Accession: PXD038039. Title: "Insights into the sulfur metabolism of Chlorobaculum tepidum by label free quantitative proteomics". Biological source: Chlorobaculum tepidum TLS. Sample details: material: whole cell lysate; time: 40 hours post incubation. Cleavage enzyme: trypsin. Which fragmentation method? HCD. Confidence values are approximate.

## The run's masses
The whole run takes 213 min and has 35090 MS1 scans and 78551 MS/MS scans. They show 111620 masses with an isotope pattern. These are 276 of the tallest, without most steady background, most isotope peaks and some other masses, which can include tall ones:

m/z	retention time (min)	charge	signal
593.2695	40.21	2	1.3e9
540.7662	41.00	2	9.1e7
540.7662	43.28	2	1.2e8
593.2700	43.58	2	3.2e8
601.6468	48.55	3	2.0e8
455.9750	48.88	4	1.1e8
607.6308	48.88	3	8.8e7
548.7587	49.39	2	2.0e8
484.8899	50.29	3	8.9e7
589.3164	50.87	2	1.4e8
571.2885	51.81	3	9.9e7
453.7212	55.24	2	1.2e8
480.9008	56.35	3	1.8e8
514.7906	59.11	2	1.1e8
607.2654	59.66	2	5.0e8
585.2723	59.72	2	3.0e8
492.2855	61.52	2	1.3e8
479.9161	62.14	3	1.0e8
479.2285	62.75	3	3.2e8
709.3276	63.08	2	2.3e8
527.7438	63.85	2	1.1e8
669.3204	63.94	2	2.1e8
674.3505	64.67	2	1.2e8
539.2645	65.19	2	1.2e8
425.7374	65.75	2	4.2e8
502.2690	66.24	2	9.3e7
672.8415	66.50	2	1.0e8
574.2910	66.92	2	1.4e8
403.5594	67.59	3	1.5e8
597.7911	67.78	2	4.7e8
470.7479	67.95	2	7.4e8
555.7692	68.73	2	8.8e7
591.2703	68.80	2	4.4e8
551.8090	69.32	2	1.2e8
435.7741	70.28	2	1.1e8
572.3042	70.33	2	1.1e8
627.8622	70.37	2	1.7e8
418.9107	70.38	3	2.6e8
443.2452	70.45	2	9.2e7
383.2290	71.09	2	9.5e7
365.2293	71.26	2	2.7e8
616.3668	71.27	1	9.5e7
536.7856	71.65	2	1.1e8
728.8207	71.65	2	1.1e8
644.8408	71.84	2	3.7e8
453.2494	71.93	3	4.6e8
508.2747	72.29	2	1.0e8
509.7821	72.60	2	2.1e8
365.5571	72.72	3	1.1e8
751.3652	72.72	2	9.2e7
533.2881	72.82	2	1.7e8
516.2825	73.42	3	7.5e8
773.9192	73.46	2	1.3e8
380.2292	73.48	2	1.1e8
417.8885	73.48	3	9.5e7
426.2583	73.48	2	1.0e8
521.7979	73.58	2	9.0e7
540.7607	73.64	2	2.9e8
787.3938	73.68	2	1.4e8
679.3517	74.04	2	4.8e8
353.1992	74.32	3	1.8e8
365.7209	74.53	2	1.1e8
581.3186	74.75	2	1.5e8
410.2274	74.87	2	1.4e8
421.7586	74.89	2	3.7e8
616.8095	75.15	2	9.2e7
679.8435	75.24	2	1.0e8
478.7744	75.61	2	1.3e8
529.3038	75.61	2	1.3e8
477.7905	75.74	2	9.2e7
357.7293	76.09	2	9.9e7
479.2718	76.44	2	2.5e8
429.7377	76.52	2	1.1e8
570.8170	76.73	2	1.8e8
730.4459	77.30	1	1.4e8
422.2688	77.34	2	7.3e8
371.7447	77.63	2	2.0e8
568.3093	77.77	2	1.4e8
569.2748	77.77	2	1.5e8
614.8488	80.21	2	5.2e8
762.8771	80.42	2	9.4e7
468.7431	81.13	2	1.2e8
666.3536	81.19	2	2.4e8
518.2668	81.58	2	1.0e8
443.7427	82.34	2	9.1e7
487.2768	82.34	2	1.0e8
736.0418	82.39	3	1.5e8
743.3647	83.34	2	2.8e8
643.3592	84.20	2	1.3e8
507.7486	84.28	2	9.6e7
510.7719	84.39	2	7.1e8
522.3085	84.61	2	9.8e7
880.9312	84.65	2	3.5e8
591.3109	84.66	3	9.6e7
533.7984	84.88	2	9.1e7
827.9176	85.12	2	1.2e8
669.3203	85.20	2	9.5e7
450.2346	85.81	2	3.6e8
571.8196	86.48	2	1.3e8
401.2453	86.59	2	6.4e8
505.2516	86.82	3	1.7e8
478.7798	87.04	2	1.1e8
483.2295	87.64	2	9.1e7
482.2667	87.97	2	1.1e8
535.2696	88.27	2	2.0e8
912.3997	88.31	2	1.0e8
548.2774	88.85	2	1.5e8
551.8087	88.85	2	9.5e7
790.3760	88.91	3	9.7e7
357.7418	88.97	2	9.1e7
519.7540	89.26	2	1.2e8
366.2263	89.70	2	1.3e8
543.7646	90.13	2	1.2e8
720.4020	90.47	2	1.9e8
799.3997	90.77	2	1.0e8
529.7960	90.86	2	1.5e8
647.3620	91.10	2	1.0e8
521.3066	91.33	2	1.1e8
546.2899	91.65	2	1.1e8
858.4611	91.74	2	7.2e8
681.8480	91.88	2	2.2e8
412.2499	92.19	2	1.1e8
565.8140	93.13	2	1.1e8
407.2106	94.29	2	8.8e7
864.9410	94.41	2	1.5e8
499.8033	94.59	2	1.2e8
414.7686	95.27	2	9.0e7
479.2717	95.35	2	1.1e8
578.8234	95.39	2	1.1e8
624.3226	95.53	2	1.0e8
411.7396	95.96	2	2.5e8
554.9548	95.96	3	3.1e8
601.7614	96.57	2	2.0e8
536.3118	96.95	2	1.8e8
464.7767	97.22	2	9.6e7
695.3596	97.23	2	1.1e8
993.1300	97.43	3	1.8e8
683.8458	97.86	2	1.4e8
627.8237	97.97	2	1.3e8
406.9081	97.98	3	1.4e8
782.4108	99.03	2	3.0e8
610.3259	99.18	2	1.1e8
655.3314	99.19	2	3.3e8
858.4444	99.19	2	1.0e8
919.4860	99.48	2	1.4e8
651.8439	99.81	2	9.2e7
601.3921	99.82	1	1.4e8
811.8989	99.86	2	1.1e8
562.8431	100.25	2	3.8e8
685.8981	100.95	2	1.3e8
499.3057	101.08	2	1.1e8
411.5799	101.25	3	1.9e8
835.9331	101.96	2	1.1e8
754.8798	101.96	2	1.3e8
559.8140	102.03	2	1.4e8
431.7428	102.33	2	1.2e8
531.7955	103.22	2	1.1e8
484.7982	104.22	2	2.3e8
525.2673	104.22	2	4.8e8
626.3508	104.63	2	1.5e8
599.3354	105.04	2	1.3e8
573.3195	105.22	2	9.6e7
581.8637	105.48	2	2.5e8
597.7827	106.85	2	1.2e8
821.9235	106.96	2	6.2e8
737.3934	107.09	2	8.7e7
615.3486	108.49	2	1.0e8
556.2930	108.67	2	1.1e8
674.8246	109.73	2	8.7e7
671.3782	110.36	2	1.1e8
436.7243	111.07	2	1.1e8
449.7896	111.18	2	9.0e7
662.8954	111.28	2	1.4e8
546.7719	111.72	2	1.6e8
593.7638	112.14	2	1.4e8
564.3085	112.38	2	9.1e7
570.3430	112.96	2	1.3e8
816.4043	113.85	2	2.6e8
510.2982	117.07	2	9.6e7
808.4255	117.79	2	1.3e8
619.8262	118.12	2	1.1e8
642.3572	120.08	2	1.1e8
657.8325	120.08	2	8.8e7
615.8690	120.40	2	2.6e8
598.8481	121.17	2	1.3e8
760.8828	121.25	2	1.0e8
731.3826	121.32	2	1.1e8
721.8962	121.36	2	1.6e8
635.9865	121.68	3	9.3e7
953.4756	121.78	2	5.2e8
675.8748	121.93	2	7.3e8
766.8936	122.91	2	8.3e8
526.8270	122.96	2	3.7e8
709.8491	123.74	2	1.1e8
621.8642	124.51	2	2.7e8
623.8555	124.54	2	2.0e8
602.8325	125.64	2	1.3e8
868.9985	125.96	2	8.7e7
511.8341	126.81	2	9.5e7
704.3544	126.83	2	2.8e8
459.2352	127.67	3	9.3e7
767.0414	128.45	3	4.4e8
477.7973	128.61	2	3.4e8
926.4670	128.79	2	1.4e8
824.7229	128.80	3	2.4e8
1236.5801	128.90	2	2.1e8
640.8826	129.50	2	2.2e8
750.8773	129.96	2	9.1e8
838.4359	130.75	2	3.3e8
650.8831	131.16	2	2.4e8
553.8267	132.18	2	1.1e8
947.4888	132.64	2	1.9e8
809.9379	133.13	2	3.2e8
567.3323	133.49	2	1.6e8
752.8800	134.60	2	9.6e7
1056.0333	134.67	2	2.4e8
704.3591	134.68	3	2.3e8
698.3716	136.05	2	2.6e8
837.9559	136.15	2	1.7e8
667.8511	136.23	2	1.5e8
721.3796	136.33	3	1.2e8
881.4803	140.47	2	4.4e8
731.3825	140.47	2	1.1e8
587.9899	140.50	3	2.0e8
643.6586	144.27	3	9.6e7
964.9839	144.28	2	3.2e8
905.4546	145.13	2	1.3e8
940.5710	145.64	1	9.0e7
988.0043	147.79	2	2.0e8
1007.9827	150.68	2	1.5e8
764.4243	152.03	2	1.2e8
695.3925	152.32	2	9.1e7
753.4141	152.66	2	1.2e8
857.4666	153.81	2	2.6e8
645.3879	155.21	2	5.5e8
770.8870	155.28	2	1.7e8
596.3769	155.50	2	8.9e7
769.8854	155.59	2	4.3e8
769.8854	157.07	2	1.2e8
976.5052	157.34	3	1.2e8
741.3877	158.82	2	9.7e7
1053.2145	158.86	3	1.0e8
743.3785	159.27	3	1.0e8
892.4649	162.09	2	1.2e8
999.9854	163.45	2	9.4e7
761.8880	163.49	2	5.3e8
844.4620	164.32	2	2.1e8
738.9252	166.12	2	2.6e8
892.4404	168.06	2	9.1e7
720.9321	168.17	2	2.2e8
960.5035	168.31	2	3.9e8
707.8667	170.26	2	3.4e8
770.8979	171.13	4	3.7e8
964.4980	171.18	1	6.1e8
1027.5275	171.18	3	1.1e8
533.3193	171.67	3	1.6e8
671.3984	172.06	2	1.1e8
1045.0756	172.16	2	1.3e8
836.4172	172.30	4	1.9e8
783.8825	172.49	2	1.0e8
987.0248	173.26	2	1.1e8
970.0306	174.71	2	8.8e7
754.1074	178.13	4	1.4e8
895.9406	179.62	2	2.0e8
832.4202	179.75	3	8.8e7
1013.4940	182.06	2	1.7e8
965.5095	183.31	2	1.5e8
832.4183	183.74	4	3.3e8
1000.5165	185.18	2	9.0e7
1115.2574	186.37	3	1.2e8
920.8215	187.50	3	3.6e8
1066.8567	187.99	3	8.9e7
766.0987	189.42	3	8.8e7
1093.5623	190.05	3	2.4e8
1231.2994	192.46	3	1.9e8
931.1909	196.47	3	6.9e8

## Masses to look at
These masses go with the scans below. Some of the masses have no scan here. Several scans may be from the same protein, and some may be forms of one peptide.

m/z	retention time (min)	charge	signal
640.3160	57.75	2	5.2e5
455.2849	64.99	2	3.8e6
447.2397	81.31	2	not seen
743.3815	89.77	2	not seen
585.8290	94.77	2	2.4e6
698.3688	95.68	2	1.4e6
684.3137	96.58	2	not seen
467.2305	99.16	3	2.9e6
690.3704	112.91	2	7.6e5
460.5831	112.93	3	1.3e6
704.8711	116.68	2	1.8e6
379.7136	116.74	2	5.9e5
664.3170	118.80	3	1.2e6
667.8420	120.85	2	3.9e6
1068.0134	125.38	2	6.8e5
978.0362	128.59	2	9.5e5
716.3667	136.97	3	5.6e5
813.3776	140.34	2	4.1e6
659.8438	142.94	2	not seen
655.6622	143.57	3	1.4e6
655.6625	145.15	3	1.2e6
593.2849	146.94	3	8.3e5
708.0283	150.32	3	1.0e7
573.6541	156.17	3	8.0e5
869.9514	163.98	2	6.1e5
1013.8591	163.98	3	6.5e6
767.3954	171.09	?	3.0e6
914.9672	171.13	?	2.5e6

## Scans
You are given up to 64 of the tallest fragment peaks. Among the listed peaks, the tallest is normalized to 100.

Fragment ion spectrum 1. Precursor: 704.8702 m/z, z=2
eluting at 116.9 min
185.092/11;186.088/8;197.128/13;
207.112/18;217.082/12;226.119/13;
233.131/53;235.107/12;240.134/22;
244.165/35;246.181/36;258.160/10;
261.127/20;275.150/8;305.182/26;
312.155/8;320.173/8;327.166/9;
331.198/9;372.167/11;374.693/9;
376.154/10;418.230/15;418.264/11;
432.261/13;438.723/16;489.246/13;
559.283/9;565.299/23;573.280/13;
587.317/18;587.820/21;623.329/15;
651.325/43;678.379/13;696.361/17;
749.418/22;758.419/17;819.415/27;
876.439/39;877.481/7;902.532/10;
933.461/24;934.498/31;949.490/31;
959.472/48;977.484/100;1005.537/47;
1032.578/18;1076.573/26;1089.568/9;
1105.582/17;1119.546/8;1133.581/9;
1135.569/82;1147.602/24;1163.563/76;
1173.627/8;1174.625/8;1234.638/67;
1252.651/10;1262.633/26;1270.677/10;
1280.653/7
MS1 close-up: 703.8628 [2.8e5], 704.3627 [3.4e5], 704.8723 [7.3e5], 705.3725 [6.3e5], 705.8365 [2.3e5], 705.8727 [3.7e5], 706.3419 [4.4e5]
Peaks accounted for: 185.092 -> int. PS | 207.112 -> int. SF-CO | 226.119 -> int. PAG | 235.107 -> int. SF | 246.181 -> y2 | 320.173 -> b2 | 327.166 -> int. PAGT | 374.693 -> b6(2+) | 432.261 -> y3 | 438.723 -> b8(2+) | 489.246 -> b9(2+) | 573.280 -> b10-H2O(2+) | 623.329 -> a5 | 651.325 -> b5 | 696.361 -> precursor-NH3(2+) | 758.419 -> y7 | 819.415 -> b7 | 876.439 -> b8 | 949.490 -> a9 | 959.472 -> b9-H2O | 977.484 -> b9 | 1089.568 -> y10 | 1135.569 -> a10 | 1163.563 -> b10 | 1234.638 -> a11 | 1262.633 -> b11
Top candidate: RYPSFPAGTWVK
ID confidence: 99%
Alternative assignments: none
From: DUF1318 domain-containing protein (CT1722, Q8KBR2)
Likely co-fragmented peptide: M(+15.99)LDESGLNLISAK, 2+, precursor 703.86. Ions: 261.127 -> b2 | 305.182 -> y3 | 376.154 -> b3 | 418.264 -> y4 | 902.532 -> y9

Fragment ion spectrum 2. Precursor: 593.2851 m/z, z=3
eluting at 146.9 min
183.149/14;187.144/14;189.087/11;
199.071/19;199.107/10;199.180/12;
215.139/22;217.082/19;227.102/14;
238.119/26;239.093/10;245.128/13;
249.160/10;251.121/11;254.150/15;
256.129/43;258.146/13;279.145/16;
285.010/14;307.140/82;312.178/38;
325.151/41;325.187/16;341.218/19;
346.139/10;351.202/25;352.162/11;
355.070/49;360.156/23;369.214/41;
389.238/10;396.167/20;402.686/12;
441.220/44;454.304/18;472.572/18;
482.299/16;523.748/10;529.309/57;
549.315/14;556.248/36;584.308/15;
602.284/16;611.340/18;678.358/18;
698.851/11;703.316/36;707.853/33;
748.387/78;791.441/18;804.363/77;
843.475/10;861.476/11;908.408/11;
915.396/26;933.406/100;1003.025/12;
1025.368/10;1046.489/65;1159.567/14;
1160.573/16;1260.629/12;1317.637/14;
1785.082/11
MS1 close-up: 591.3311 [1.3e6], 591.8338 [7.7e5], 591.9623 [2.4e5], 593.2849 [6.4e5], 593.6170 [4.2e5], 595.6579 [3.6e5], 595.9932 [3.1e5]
Peaks accounted for: 189.087 -> a2 | 199.071 -> b2-H2O | 217.082 -> b2 | 238.119 -> int. PGT-H2O | 256.129 -> int. PGT | 312.178 -> y2 | 346.139 -> b3-H2O | 352.162 -> y5(2+) | 369.214 -> int. PGTL | 402.686 -> y6(2+) | 441.220 -> y3 | 482.299 -> int. PGTLI | 523.748 -> y8(2+) | 556.248 -> y4 | 611.340 -> int. PGTLIE | 698.851 -> y12-H2O(2+) | 703.316 -> y5 | 707.853 -> y12(2+) | 804.363 -> y6 | 915.396 -> y7-H2O | 933.406 -> y7 | 1046.489 -> y8 | 1159.567 -> y9 | 1160.573 -> y9+i | 1260.629 -> y10 | 1317.637 -> y11
Top candidate: ESFPGTLIETFDEHR
ID confidence: 99%
Alternative assignments: none
From: Putative pre-16S rRNA nuclease (CT0082, Q8KG86)

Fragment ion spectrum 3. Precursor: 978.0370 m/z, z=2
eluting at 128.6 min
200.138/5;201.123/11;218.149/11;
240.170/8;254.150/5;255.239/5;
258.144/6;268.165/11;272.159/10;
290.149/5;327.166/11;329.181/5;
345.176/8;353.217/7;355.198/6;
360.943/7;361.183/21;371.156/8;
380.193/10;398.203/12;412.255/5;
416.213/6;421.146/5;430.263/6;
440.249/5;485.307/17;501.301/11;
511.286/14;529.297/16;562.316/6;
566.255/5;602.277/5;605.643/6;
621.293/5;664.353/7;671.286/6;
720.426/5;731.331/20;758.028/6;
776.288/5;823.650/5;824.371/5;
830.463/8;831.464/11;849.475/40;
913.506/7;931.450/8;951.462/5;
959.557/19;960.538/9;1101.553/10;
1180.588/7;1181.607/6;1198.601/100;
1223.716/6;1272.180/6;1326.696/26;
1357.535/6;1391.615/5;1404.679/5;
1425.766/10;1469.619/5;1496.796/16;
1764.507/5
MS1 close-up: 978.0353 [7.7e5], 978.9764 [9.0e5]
Peaks accounted for: 201.123 -> int. LS | 254.150 -> int. SLA-H2O | 258.144 -> b3 | 268.165 -> int. PGI | 272.159 -> int. SLA | 290.149 -> y2 | 327.166 -> b4-H2O | 345.176 -> b4 | 355.198 -> int. PGIS | 361.183 -> y3 | 371.156 -> int. PTGD | 440.249 -> b5-H2O | 501.301 -> a6 | 511.286 -> b6-H2O | 529.297 -> b6 | 731.331 -> y7 | 931.450 -> y9 | 1101.553 -> y11 | 1180.588 -> y12-H2O | 1198.601 -> y12 | 1326.696 -> y13 | 1425.766 -> y14 | 1496.796 -> y15
Top candidate: SGLSLAVKPGISLPTGDADR isolated at M+1
ID confidence: 99%
Alternative assignments: none
From: Transporter (CT0395, Q8KFD2)

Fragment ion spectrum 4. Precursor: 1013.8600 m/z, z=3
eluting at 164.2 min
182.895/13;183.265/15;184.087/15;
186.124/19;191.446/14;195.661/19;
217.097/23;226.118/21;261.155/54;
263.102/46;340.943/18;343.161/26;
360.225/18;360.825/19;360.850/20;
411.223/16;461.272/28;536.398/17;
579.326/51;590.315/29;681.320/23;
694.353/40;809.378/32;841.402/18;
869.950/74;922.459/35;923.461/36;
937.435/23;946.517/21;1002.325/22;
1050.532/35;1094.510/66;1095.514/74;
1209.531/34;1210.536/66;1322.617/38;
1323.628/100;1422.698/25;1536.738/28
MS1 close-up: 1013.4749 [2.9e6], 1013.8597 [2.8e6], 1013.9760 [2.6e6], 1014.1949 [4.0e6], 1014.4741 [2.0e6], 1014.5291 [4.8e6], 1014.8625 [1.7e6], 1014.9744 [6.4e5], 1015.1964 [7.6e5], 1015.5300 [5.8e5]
Peaks accounted for: 261.155 -> y2 | 360.225 -> y3 | 461.272 -> y4 | 590.315 -> y5 | 841.402 -> b9 | 869.950 -> y17(2+)
Top candidate: GLVGEVDNGYIAIPPGAGTEAQQLVETVNK
ID confidence: 60%
Alternative assignments: something else 40%
From: DUF1318 domain-containing protein (CT1722, Q8KBR2), if the peptide is right

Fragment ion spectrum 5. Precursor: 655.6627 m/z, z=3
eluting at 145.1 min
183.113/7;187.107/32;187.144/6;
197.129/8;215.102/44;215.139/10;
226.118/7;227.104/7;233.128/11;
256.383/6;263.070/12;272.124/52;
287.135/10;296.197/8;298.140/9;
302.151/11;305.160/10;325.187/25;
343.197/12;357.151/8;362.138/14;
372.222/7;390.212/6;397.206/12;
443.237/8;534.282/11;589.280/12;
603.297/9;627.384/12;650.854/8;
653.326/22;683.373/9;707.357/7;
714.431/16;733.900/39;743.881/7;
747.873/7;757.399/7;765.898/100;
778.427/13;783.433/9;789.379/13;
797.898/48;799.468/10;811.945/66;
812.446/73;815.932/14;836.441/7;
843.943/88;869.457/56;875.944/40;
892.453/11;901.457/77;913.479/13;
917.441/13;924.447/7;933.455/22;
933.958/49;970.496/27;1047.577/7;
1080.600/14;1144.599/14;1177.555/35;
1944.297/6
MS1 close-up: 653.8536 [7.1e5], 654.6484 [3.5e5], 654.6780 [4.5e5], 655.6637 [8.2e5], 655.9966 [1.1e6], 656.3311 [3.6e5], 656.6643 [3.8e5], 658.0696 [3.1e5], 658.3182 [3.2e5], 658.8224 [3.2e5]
Peaks accounted for: 263.070 -> b2 | 298.140 -> b3-CH4SO | 302.151 -> y4(2+) | 362.138 -> b3 | 589.280 -> y8(2+) | 603.297 -> y4 | 789.379 -> y5 | 917.441 -> y6 | 1177.555 -> y8
Top candidate: M(+15.99)DVIVTLPYQWYQHR
ID confidence: 90%
Alternative assignments: none
From: Transporter (CT0395, Q8KFD2)

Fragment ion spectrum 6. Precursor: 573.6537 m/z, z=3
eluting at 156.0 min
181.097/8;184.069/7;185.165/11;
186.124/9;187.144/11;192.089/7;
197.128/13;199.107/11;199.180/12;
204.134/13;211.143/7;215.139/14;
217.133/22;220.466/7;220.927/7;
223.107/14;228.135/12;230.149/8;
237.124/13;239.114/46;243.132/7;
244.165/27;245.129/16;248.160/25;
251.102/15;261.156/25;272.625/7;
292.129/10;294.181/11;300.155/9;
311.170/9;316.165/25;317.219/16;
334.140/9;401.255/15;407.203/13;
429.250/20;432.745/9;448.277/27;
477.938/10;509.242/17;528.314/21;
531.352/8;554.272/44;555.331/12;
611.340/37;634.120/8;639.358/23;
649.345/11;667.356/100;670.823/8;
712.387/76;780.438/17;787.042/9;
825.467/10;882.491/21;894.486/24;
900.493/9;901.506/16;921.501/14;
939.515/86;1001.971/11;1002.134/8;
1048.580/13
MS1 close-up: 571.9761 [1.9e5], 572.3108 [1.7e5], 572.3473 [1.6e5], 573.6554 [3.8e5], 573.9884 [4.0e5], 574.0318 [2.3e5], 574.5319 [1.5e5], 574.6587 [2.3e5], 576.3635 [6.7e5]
Peaks accounted for: 187.144 -> int. LT-CO | 197.128 -> int. LT-H2O | 215.139 -> int. LT | 223.107 -> int. YS-CO | 228.135 -> int. IGG | 230.149 -> y2-H2O | 239.114 -> b2 | 248.160 -> y2 | 251.102 -> int. YS | 316.165 -> int. PAF | 407.203 -> b4 | 429.250 -> int. PAFL | 432.745 -> y8-H2O(2+) | 448.277 -> y4 | 554.272 -> b5 | 611.340 -> y5 | 639.358 -> a6 | 649.345 -> b6-H2O | 667.356 -> b6 | 712.387 -> y6 | 780.438 -> b7 | 825.467 -> y7 | 882.491 -> y8 | 894.486 -> b9 | 921.501 -> y9-H2O | 939.515 -> y9
Top candidate: THPAFLIGGLTYSITK
ID confidence: 99%
Alternative assignments: none
From: Transporter (CT0395, Q8KFD2)

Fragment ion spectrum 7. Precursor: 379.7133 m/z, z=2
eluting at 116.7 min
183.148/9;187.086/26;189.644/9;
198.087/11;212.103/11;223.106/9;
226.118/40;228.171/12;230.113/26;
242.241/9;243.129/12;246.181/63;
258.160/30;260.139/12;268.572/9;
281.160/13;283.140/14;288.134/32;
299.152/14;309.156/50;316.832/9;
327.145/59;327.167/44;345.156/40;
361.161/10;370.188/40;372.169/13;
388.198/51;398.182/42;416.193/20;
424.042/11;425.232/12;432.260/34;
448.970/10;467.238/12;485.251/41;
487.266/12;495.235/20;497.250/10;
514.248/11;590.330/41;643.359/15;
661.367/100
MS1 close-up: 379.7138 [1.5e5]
Compared with scan 1, the neutral mass is about 650.31 Da lighter. Recurring here: that scan's y2 and y3. Moved by the same mass: scan 1's b8 to 226.118 (b3 here), b9 to 327.167 (b4 here).
Peaks accounted for: 212.103 -> int. AGT-H2O | 226.118 -> b3 | 228.171 -> y2-H2O | 230.113 -> int. AGT | 246.181 -> y2 | 309.156 -> b4-H2O | 327.145 -> int. GTW-H2O | 327.167 -> b4 | 345.156 -> int. GTW | 416.193 -> int. AGTW | 432.260 -> y3 | 495.235 -> b5-H2O | 590.330 -> y5 | 643.359 -> y6-H2O | 661.367 -> y6
Top candidate: PAGTWVK
ID confidence: 98%
Alternative assignments: none
From: DUF1318 domain-containing protein (CT1722, Q8KBR2)

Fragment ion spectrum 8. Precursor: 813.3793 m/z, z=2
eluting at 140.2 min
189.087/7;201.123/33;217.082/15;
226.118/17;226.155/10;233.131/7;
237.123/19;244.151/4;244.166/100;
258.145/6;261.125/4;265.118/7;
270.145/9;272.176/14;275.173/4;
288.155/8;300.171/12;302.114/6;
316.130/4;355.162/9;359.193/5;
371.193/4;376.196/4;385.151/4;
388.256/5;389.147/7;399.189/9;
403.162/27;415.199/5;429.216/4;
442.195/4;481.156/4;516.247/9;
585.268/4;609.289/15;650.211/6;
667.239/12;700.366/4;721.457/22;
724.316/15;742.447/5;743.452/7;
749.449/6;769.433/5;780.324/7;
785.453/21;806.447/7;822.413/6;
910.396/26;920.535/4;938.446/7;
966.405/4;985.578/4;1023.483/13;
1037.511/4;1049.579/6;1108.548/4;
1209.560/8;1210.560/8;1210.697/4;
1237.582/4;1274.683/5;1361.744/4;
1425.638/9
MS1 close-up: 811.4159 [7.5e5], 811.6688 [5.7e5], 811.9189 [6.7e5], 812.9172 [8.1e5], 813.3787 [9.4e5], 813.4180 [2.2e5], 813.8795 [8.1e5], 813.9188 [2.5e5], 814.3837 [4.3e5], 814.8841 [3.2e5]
Peaks accounted for: 201.123 -> b2 | 226.155 -> y2-H2O | 244.166 -> y2 | 270.145 -> b3-H2O | 288.155 -> b3 | 359.193 -> y3 | 385.151 -> int. SEW-H2O | 389.147 -> int. WDS | 399.189 -> b4-H2O | 403.162 -> int. SEW | 415.199 -> int. LWD | 429.216 -> int. EWL | 481.156 -> int. DSYD | 516.247 -> int. SEWL | 585.268 -> b5-H2O | 609.289 -> y5 | 724.316 -> y6 | 910.396 -> y7 | 1023.483 -> y8 | 1209.560 -> y9 | 1210.560 -> y9+i | 1425.638 -> y11
Top candidate: TVSEWLWDSYDPK
ID confidence: 99%
Alternative assignments: none
From: Cytochrome c, putative (CT1734, Q8KBQ1)

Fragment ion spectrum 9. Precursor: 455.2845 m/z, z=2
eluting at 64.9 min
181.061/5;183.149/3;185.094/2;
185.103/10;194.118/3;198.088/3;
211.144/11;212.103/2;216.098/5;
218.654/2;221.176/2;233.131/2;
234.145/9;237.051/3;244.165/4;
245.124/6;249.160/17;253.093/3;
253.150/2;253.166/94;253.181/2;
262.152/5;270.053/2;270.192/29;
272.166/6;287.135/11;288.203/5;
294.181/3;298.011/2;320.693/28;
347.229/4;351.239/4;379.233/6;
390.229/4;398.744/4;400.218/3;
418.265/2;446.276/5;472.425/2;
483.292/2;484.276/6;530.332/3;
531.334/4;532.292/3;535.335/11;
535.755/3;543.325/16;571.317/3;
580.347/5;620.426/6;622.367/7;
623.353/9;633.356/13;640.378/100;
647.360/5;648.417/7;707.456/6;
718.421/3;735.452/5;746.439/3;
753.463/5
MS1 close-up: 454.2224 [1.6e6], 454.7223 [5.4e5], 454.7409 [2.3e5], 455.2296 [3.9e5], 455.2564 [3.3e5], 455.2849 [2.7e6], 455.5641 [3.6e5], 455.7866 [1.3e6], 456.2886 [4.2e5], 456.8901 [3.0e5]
Peaks accounted for: 245.124 -> y2-NH3 | 253.166 -> b2-NH3 | 262.152 -> y2 | 270.192 -> b2 | 272.166 -> y5(2+) | 320.693 -> y6(2+) | 379.233 -> int. PPAI | 390.229 -> y7-NH3(2+) | 398.744 -> y7(2+) | 446.276 -> y4 | 535.335 -> b5 | 543.325 -> y5 | 620.426 -> a6 | 622.367 -> y6-H2O | 623.353 -> y6-NH3 | 640.378 -> y6 | 648.417 -> b6 | 707.456 -> a7 | 718.421 -> b7-NH3 | 735.452 -> b7
Top candidate: LRPPAISR
ID confidence: 99%
Alternative assignments: none
From: Cytochrome c, putative (CT1734, Q8KBQ1)

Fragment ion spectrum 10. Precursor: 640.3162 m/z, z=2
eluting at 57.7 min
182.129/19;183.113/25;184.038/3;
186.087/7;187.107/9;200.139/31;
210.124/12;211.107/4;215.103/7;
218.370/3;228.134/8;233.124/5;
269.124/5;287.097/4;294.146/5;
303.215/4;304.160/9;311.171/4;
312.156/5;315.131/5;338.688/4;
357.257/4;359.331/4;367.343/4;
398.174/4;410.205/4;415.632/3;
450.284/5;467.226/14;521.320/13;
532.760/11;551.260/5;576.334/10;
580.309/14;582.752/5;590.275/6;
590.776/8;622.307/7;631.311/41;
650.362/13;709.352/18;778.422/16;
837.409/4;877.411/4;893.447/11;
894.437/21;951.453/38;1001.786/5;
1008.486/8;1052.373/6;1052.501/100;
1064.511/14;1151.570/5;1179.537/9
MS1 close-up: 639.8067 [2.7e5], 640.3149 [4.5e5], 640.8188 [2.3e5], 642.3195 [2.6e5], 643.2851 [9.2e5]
Peaks accounted for: 186.087 -> int. GQ | 200.139 -> a2 | 210.124 -> b2-H2O | 211.107 -> b2-NH3 | 228.134 -> b2 | 304.160 -> y2 | 311.171 -> b3-H2O | 312.156 -> b3-NH3 | 315.131 -> int. GQE | 410.205 -> y6-H2O(2+) | 467.226 -> y3 | 580.309 -> y4 | 631.311 -> precursor-H2O(2+) | 709.352 -> y5 | 837.409 -> y6 | 877.411 -> y7-NH3 | 894.437 -> y7 | 951.453 -> y8 | 1052.501 -> y9 | 1151.570 -> y10
Top candidate: QVTGGQELYER
ID confidence: 99%
Alternative assignments: none
From: Cytochrome c, putative (CT1734, Q8KBQ1)

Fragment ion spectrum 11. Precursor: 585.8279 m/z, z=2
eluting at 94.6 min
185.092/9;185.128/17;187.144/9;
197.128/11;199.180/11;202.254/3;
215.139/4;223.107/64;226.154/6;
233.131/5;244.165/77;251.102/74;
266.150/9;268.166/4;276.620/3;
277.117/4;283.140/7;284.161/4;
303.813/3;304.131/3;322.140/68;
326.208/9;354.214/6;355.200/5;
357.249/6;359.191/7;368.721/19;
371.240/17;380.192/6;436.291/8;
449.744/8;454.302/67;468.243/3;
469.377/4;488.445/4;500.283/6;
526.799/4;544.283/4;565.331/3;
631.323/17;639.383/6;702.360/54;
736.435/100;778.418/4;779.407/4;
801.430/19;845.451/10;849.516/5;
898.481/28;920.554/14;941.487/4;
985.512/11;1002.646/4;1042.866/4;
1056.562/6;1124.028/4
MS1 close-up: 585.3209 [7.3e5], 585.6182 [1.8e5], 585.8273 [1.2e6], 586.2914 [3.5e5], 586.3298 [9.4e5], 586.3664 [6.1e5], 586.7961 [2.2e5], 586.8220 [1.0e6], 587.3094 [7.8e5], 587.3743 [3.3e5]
Peaks accounted for: 185.128 -> int. AL | 223.107 -> a2 | 251.102 -> b2 | 268.166 -> int. LPG | 283.140 -> int. PGQ | 304.131 -> b3-H2O | 322.140 -> b3 | 357.249 -> y3 | 368.721 -> y7(2+) | 380.192 -> int. PGQP | 436.291 -> y4-H2O | 454.302 -> y4 | 565.331 -> y5-NH3 | 639.383 -> y6 | 736.435 -> y7 | 849.516 -> y8 | 920.554 -> y9
Top candidate: SYALPGQPPLK
ID confidence: 98%
Alternative assignments: none
From: Lipoprotein-releasing system ATP-binding protein LolD 2 (lolD2, Q8KCE8)

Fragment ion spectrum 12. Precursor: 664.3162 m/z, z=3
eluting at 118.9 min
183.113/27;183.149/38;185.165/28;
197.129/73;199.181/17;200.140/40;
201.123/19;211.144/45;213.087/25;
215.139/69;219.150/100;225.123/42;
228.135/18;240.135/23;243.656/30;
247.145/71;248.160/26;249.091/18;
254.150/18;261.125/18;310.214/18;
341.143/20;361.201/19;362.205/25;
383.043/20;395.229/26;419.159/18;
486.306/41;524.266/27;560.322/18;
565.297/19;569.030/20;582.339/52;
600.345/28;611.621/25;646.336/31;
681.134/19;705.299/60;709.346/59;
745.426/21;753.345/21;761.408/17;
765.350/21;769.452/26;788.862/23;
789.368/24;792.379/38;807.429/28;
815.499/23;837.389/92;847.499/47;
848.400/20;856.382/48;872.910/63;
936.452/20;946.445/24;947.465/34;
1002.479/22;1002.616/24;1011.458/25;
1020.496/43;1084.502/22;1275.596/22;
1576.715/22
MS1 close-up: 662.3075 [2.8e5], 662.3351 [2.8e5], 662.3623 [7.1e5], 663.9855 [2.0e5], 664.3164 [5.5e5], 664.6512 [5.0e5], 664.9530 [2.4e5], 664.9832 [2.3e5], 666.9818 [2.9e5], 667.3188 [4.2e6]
Peaks accounted for: 219.150 -> a2 | 240.135 -> int. APA | 247.145 -> b2 | 248.160 -> y2 | 395.229 -> y3 | 524.266 -> y4 | 753.345 -> y13(2+) | 788.862 -> y14(2+) | 789.368 -> y14(2+)+i | 837.389 -> y15(2+) | 872.910 -> y16(2+) | 946.445 -> y17(2+) | 1275.596 -> y11 | 1576.715 -> y14
Top candidate: VFAPAETSDQNAITEFTK and a sodium ion in place of a proton (+21.982 Da), position not fixed by the fragments
ID confidence: 90%
Alternative assignments: none
From: Uncharacterized protein (CT1482, Q8KCE0)

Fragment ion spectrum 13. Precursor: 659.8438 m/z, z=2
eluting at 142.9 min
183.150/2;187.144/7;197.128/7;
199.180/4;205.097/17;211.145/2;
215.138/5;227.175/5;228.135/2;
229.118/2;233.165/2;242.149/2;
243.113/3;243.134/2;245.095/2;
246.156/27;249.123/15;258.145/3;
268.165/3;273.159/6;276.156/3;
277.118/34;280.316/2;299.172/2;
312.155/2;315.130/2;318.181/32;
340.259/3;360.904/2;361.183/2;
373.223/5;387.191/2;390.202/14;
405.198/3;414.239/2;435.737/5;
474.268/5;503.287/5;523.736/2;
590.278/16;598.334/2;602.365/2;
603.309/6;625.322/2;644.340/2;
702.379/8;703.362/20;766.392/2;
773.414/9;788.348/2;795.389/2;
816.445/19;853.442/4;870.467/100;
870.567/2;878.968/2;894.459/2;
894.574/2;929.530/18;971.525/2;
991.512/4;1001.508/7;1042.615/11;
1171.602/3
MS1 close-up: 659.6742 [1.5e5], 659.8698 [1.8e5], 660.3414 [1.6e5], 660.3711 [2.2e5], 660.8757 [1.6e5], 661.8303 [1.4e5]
Peaks accounted for: 205.097 -> b2 | 215.138 -> int. EL-CO | 229.118 -> int. VE | 243.134 -> int. EL | 246.156 -> y2 | 268.165 -> int. PAV | 318.181 -> b3 | 361.183 -> y3 | 435.737 -> y8(2+) | 474.268 -> y4 | 603.309 -> y5 | 625.322 -> int. PAVELD | 702.379 -> y6 | 773.414 -> y7 | 853.442 -> y8-NH3 | 870.467 -> y8 | 1001.508 -> y9
Top candidate: FGLMPAVELDAR
ID confidence: 99%
Alternative assignments: none
From: Cytochrome c, putative (CT1734, Q8KBQ1)
Likely co-fragmented peptide: FEILLIGQEEK, 2+, precursor 659.87. Ions: 276.156 -> y2 | 277.118 -> b2 | 390.202 -> b3 | 405.198 -> y3 | 503.287 -> b4 | 590.278 -> y5 | 703.362 -> y6 | 816.445 -> y7 | 929.530 -> y8 | 1042.615 -> y9

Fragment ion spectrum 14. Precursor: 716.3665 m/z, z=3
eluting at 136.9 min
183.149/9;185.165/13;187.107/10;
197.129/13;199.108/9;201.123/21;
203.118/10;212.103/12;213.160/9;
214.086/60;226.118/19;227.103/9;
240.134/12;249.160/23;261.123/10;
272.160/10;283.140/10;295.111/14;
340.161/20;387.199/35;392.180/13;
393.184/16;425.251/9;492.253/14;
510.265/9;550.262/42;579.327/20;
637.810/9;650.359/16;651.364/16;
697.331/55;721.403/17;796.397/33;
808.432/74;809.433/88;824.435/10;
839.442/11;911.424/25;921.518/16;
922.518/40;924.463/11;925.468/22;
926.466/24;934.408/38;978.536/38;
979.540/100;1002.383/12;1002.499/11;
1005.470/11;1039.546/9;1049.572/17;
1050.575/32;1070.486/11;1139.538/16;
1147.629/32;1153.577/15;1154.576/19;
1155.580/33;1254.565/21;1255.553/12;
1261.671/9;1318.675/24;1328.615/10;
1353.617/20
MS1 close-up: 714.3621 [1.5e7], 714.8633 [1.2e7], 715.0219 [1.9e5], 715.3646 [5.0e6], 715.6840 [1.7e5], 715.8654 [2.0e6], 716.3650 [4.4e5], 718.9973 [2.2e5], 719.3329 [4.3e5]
Peaks accounted for: none made
Top candidate: unknown

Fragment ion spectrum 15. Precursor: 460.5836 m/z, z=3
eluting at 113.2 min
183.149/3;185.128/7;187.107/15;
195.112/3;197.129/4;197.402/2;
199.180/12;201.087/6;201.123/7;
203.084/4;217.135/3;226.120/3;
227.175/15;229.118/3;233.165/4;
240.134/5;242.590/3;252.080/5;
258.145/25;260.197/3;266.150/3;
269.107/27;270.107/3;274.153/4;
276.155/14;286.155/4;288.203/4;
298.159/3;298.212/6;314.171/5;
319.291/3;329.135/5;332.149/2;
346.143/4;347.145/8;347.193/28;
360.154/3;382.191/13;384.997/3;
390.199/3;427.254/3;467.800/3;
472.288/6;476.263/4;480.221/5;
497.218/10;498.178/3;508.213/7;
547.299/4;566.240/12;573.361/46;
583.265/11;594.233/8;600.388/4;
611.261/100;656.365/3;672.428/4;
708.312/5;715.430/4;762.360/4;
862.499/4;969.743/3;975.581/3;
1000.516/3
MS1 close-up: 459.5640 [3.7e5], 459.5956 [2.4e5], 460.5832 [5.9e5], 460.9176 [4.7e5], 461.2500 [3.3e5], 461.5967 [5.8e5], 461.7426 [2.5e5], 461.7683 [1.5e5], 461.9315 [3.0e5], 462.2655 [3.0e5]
Peaks accounted for: 185.128 -> int. LA | 197.129 -> int. PV | 199.180 -> int. IL-CO | 201.087 -> int. AE | 201.123 -> int. LD-CO | 227.175 -> int. IL | 229.118 -> int. LD | 258.145 -> y2-H2O | 269.107 -> b2 | 276.155 -> y2 | 298.212 -> int. ILA | 314.171 -> int. LAE | 346.143 -> b6-NH3(2+) | 347.193 -> y3 | 382.191 -> b3 | 427.254 -> int. ILAE | 480.221 -> int. HLDN | 497.218 -> b4 | 573.361 -> y5 | 583.265 -> a5 | 594.233 -> b5-NH3 | 611.261 -> b5 | 672.428 -> y6 | 708.312 -> b6
Top candidate: MHLDNPVILAEK
ID confidence: 99%
Alternative assignments: none
From: Uncharacterized protein (CT1482, Q8KCE0)

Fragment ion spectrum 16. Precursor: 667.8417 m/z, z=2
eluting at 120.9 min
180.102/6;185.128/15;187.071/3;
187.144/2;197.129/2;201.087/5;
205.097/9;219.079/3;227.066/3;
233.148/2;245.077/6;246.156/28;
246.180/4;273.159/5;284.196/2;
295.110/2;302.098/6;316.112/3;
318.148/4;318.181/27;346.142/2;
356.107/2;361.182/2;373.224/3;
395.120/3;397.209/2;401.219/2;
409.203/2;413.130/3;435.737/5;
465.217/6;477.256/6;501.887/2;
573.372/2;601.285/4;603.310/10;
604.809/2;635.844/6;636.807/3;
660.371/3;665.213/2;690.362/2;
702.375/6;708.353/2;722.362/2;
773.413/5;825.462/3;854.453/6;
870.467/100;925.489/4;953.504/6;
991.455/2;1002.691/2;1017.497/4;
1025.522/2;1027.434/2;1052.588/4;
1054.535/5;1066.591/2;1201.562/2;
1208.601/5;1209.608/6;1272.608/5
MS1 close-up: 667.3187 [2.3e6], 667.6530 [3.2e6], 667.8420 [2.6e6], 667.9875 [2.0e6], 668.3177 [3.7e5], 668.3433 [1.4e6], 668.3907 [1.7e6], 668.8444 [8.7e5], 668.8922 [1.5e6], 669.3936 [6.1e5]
Relative to scan 13, the neutral mass is about 16.00 Da heavier. Recurring here: that scan's b3, y2, y3, y5, y6, y7, y8 and y8(2+). Moved by the same mass: that scan's y9 to 1017.497.
Peaks accounted for: 187.071 -> int. DA | 205.097 -> b2 | 246.156 -> y2 | 318.148 -> int. GLM(+15.99) | 318.181 -> b3 | 361.182 -> y3 | 397.209 -> int. PAVE | 401.219 -> b4-CH4SO | 435.737 -> y8(2+) | 465.217 -> b4 | 603.310 -> y5 | 635.844 -> precursor-CH4SO(2+) | 702.375 -> y6 | 773.413 -> y7 | 870.467 -> y8 | 953.504 -> y9-CH4SO | 1017.497 -> y9 | 1025.522 -> b10-CH4SO | 1066.591 -> y10-CH4SO
Top candidate: FGLM(+15.99)PAVELDAR
ID confidence: 99%
Alternative assignments: none
From: Cytochrome c, putative (CT1734, Q8KBQ1)
Likely co-fragmented peptide: IAEDEGIAM(+15.99)EAGHWDLVK, 3+, precursor 667.32. Ions: 185.128 -> b2 | 246.180 -> y2 | 660.371 -> y5 | 854.453 -> y7 | 925.489 -> y8 | 1054.535 -> y9 | 1201.562 -> y10 | 1272.608 -> y11

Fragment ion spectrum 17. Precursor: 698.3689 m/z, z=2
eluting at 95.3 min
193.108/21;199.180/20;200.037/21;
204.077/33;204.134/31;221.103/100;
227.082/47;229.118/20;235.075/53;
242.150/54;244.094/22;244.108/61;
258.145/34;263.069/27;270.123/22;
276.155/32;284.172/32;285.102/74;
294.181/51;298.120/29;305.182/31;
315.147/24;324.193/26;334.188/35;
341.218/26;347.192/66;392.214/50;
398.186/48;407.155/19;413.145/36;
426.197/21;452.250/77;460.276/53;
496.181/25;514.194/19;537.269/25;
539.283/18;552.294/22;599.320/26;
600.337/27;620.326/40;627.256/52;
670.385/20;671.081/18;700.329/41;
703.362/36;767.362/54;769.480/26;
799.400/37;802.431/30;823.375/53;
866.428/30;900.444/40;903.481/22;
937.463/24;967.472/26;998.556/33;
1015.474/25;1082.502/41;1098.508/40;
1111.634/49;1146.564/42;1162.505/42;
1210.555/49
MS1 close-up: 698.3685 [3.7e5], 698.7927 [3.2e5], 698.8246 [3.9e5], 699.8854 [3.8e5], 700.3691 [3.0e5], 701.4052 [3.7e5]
Relative to scan 15, the neutral mass is about 15.99 Da heavier. Shared peaks include scan 15's y2 and y3. Moved by the same mass: scan 15's b2 to 285.102, b3 to 398.186, b5 to 627.256.
Peaks accounted for: 221.103 -> b2-CH4SO | 258.145 -> y2-H2O | 276.155 -> y2 | 285.102 -> b2 | 334.188 -> b3-CH4SO | 347.192 -> y3 | 398.186 -> b3 | 426.197 -> int. DNPV | 460.276 -> y4 | 627.256 -> b5 | 769.480 -> y7 | 823.375 -> b7 | 998.556 -> y9 | 1111.634 -> y10
Top candidate: M(+15.99)HLDNPVILAEK
ID confidence: 99%
Alternative assignments: none
From: Uncharacterized protein (CT1482, Q8KCE0)
Likely co-fragmented peptide: WGADTVM(+15.99)DLSTGK, 2+, precursor 698.82. Ions: 204.134 -> y2 | 244.108 -> b2 | 305.182 -> y3 | 315.147 -> b3 | 392.214 -> y4 | 620.326 -> y6 | 767.362 -> y7 | 866.428 -> y8 | 967.472 -> y9 | 1082.502 -> y10 | 1210.555 -> y12

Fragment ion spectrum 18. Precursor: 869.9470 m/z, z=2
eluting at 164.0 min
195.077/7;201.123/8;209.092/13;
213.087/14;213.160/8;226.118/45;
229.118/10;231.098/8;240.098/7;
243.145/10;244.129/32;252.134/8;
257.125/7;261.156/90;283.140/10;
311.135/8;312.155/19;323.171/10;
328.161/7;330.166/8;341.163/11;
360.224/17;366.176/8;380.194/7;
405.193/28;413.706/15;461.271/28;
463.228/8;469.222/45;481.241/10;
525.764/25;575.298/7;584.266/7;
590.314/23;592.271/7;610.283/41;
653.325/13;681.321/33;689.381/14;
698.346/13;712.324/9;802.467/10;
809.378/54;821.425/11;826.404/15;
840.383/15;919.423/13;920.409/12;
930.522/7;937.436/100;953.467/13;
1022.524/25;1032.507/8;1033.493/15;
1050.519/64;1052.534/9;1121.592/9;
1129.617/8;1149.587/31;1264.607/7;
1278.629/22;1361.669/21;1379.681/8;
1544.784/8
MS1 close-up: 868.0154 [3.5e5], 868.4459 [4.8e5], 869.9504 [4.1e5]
Peaks accounted for: 201.123 -> int. TV | 213.087 -> int. TE-H2O | 213.160 -> int. LV | 226.118 -> int. PGA | 229.118 -> int. VE | 231.098 -> int. TE | 243.145 -> y2-H2O | 244.129 -> y2-NH3 | 252.134 -> b3 | 257.125 -> int. QQ | 261.156 -> y2 | 283.140 -> int. PGAG | 312.155 -> int. VET-H2O | 323.171 -> b4 | 328.161 -> int. AQQ | 330.166 -> int. VET | 360.224 -> y3 | 380.194 -> b5 | 461.271 -> y4 | 463.228 -> b6-H2O | 481.241 -> b6 | 590.314 -> y5 | 592.271 -> b7-H2O | 610.283 -> b7 | 653.325 -> a8 | 681.321 -> b8 | 689.381 -> y6 | 802.467 -> y7 | 809.378 -> b9 | 821.425 -> y16(2+) | 919.423 -> b10-H2O | 920.409 -> b10-NH3 | 930.522 -> y8 | 937.436 -> b10 | 1022.524 -> a11 | 1032.507 -> b11-H2O | 1033.493 -> b11-NH3 | 1050.519 -> b11 | 1121.592 -> a12 | 1129.617 -> y10 | 1149.587 -> b12 | 1278.629 -> b13 | 1361.669 -> b14-H2O | 1379.681 -> b14 | 1544.784 -> y15
Top candidate: PPGAGTEAQQLVETVNK
ID confidence: 90%
Alternative assignments: none
From: DUF1318 domain-containing protein (CT1722, Q8KBR2)

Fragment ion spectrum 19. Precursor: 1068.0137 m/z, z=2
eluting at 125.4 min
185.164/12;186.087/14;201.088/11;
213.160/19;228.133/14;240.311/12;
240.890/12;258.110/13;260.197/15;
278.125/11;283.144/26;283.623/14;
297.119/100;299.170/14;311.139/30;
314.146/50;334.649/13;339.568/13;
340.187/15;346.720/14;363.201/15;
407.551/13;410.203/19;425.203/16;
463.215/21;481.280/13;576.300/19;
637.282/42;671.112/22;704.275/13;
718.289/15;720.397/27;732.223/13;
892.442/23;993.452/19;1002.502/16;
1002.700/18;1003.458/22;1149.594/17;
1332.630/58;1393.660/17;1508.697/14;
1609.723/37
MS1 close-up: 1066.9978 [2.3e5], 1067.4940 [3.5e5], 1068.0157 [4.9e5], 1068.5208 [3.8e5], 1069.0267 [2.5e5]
Peaks accounted for: 186.087 -> b2 | 228.133 -> int. GIG | 260.197 -> y2 | 297.119 -> b3-NH3 | 299.170 -> int. GQL | 314.146 -> b3 | 410.203 -> b4-NH3 | 720.397 -> y6 | 892.442 -> y8 | 1149.594 -> y11 | 1393.660 -> y13 | 1508.697 -> y14 | 1609.723 -> y15
Top candidate: QGQLVTDDESGIGDMTVELK
ID confidence: 90%
Alternative assignments: none
From: Transporter (CT0395, Q8KFD2)
Likely co-fragmented peptide: VLYAEQVPEIVQEPDYDK, 2+, precursor 1068.03. Ions: 213.160 -> b2 | 425.203 -> y3 | 576.300 -> b5 | 637.282 -> y5 | 993.452 -> y8 | 1332.630 -> y11

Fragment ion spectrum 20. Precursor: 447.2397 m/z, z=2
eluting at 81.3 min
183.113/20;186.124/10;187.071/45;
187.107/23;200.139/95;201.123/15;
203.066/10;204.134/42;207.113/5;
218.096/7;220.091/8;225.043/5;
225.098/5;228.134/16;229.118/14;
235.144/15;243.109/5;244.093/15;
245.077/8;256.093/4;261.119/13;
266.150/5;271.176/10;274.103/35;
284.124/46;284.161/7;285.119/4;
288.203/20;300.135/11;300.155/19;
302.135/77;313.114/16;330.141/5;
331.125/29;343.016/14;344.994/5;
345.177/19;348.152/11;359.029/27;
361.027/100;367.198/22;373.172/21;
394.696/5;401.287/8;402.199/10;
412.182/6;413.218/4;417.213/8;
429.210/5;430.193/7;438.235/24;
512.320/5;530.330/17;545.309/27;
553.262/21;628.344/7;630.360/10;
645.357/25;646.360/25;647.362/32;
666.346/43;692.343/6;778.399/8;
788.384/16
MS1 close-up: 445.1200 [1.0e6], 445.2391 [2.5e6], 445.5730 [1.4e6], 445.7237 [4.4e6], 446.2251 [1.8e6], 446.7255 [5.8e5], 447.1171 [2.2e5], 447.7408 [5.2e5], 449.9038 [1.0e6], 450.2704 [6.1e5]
Peaks accounted for: 186.124 -> y2-H2O | 187.107 -> y2-NH3 | 200.139 -> a2 | 204.134 -> y2 | 228.134 -> b2 | 300.155 -> int. LDA | 367.198 -> y3 | 438.235 -> y4 | 553.262 -> y5 | 666.346 -> y6
Top candidate: NILDAYGK
ID confidence: 99%
Alternative assignments: none
From: Uncharacterized protein (CT1482, Q8KCE0)

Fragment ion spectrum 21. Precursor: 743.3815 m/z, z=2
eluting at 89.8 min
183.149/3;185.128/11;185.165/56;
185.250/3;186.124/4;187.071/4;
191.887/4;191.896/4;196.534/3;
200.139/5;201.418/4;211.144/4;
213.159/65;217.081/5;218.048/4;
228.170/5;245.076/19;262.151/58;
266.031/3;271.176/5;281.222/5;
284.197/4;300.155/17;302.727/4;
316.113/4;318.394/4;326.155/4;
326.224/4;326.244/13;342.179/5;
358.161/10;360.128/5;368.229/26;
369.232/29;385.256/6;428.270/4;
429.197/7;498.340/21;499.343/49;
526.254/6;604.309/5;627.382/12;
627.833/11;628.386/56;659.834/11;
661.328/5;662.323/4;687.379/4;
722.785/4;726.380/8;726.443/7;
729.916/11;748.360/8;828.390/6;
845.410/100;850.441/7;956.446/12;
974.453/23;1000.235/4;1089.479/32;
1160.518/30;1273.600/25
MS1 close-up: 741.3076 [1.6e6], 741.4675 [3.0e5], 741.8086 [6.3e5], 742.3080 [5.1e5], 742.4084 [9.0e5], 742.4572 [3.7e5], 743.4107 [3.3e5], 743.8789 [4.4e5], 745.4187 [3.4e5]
Peaks accounted for: 185.128 -> int. LA | 185.165 -> a2 | 187.071 -> int. AD | 213.159 -> b2 | 217.081 -> int. DE-CO | 245.076 -> int. DE | 262.151 -> y2 | 284.197 -> int. VLA | 300.155 -> int. LAD | 316.113 -> int. ADE | 326.244 -> b3 | 429.197 -> int. LADE | 604.309 -> y5 | 661.328 -> y6 | 748.360 -> y7 | 828.390 -> y8-NH3 | 845.410 -> y8 | 956.446 -> y9-H2O | 974.453 -> y9 | 1089.479 -> y10 | 1160.518 -> y11 | 1273.600 -> y12
Top candidate: LVLADEPSGNLDSR
ID confidence: 99%
Alternative assignments: none
From: Lipoprotein-releasing system ATP-binding protein LolD 2 (lolD2, Q8KCE8)

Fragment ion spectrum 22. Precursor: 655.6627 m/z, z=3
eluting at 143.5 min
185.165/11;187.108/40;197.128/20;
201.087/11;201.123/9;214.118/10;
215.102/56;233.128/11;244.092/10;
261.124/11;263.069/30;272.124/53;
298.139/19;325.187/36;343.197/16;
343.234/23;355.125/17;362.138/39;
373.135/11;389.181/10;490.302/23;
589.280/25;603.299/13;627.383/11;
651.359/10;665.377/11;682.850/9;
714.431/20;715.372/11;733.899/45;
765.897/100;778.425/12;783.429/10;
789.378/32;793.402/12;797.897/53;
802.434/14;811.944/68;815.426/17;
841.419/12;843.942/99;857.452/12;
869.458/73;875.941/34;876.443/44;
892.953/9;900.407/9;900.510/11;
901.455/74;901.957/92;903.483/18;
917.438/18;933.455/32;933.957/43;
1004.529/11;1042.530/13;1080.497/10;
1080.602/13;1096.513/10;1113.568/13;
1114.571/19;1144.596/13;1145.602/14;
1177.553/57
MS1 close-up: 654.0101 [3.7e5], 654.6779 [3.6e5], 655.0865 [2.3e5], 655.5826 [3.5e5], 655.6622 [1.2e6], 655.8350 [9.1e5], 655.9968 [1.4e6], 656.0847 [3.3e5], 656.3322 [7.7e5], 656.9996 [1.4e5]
Same precursor as scan 5, but 2 min earlier. The peaks in common include scan 5's b2, b3, y4, y5, y6, y8 and y8(2+).
Peaks accounted for: 263.069 -> b2 | 298.139 -> b3-CH4SO | 362.138 -> b3 | 589.280 -> y8(2+) | 603.299 -> y4 | 789.378 -> y5 | 900.407 -> y6-NH3 | 917.438 -> y6 | 1080.497 -> y7 | 1177.553 -> y8
Top candidate: M(+15.99)DVIVTLPYQWYQHR
ID confidence: 99%
Alternative assignments: none
From: Transporter (CT0395, Q8KFD2)

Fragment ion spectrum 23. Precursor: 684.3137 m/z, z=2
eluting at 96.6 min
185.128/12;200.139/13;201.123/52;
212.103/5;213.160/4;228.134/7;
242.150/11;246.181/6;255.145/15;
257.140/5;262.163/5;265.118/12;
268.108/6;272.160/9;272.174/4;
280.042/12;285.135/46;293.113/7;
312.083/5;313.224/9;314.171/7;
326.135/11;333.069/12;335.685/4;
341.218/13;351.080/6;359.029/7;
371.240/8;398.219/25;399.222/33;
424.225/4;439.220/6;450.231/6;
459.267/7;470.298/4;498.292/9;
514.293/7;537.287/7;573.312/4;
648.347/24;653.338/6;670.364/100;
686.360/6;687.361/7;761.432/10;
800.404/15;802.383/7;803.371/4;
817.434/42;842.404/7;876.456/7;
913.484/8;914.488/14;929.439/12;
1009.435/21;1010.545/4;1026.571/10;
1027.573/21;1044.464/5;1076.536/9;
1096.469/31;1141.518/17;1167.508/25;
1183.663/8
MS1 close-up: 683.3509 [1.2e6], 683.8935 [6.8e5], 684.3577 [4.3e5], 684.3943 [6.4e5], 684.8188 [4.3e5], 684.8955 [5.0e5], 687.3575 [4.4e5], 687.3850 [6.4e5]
Peaks accounted for: none made
Top candidate: no confident match

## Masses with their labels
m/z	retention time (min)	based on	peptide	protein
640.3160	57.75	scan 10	QVTGGQELYER	Cytochrome c, putative (Q8KBQ1)
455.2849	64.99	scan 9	LRPPAISR	Cytochrome c, putative (Q8KBQ1)
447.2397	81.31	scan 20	NILDAYGK	Uncharacterized protein (Q8KCE0)
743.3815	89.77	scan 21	LVLADEPSGNLDSR	lolD2
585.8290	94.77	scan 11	SYALPGQPPLK	lolD2
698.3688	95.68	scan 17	M(+15.99)HLDNPVILAEK	Uncharacterized protein (Q8KCE0)
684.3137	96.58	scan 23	unknown	-
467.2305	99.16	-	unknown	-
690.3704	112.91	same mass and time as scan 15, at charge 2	MHLDNPVILAEK	Uncharacterized protein (Q8KCE0)
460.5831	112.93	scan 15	MHLDNPVILAEK	Uncharacterized protein (Q8KCE0)
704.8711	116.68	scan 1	RYPSFPAGTWVK	DUF1318 domain-containing protein (Q8KBR2)
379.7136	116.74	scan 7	PAGTWVK	DUF1318 domain-containing protein (Q8KBR2)
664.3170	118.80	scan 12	VFAPAETSDQNAITEFTK plus a sodium ion in place of a proton (+21.982 Da), site not determined	Uncharacterized protein (Q8KCE0)
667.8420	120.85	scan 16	FGLM(+15.99)PAVELDAR	Cytochrome c, putative (Q8KBQ1)
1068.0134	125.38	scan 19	QGQLVTDDESGIGDMTVELK	Transporter (Q8KFD2)
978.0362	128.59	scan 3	SGLSLAVKPGISLPTGDADR isolated at M+1	Transporter (Q8KFD2)
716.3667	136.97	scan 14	unknown	-
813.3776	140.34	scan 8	TVSEWLWDSYDPK	Cytochrome c, putative (Q8KBQ1)
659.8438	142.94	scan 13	FGLMPAVELDAR	Cytochrome c, putative (Q8KBQ1)
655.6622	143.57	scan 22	M(+15.99)DVIVTLPYQWYQHR	Transporter (Q8KFD2)
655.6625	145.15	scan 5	M(+15.99)DVIVTLPYQWYQHR	Transporter (Q8KFD2)
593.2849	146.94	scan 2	ESFPGTLIETFDEHR	CT0082
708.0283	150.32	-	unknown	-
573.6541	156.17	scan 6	THPAFLIGGLTYSITK	Transporter (Q8KFD2)
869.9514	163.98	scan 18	PPGAGTEAQQLVETVNK	DUF1318 domain-containing protein (Q8KBR2)
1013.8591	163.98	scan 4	GLVGEVDNGYIAIPPGAGTEAQQLVETVNK (uncertain)	DUF1318 domain-containing protein (Q8KBR2), if the peptide is right
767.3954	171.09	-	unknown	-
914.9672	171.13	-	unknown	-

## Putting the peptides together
- Scans 1, 7 and 18: 3 peptides of DUF1318 domain-containing protein (CT1722, Q8KBR2). These scans cover residues 55-71 and 99-110 of its 118 residues. Scan 4 may belong here too.
- Scans 3, 5, 6, 19 and 22: 4 peptides of Transporter (CT0395, Q8KFD2). These scans cover residues 77-111, 120-139 and 220-235 of its 265 residues.
- Scans 8, 9, 10, 13 and 16: 4 peptides of Cytochrome c, putative (CT1734, Q8KBQ1). These scans cover residues 29-39, 92-111 and 115-127 of its 136 residues.
- Scans 11 and 21: 2 peptides of Lipoprotein-releasing system ATP-binding protein LolD 2 (lolD2, Q8KCE8). These scans cover residues 27-37 and 185-198 of its 247 residues.
- Scans 12, 15, 17 and 20: 3 peptides of Uncharacterized protein (CT1482, Q8KCE0). These scans cover residues 118-155 of its 157 residues.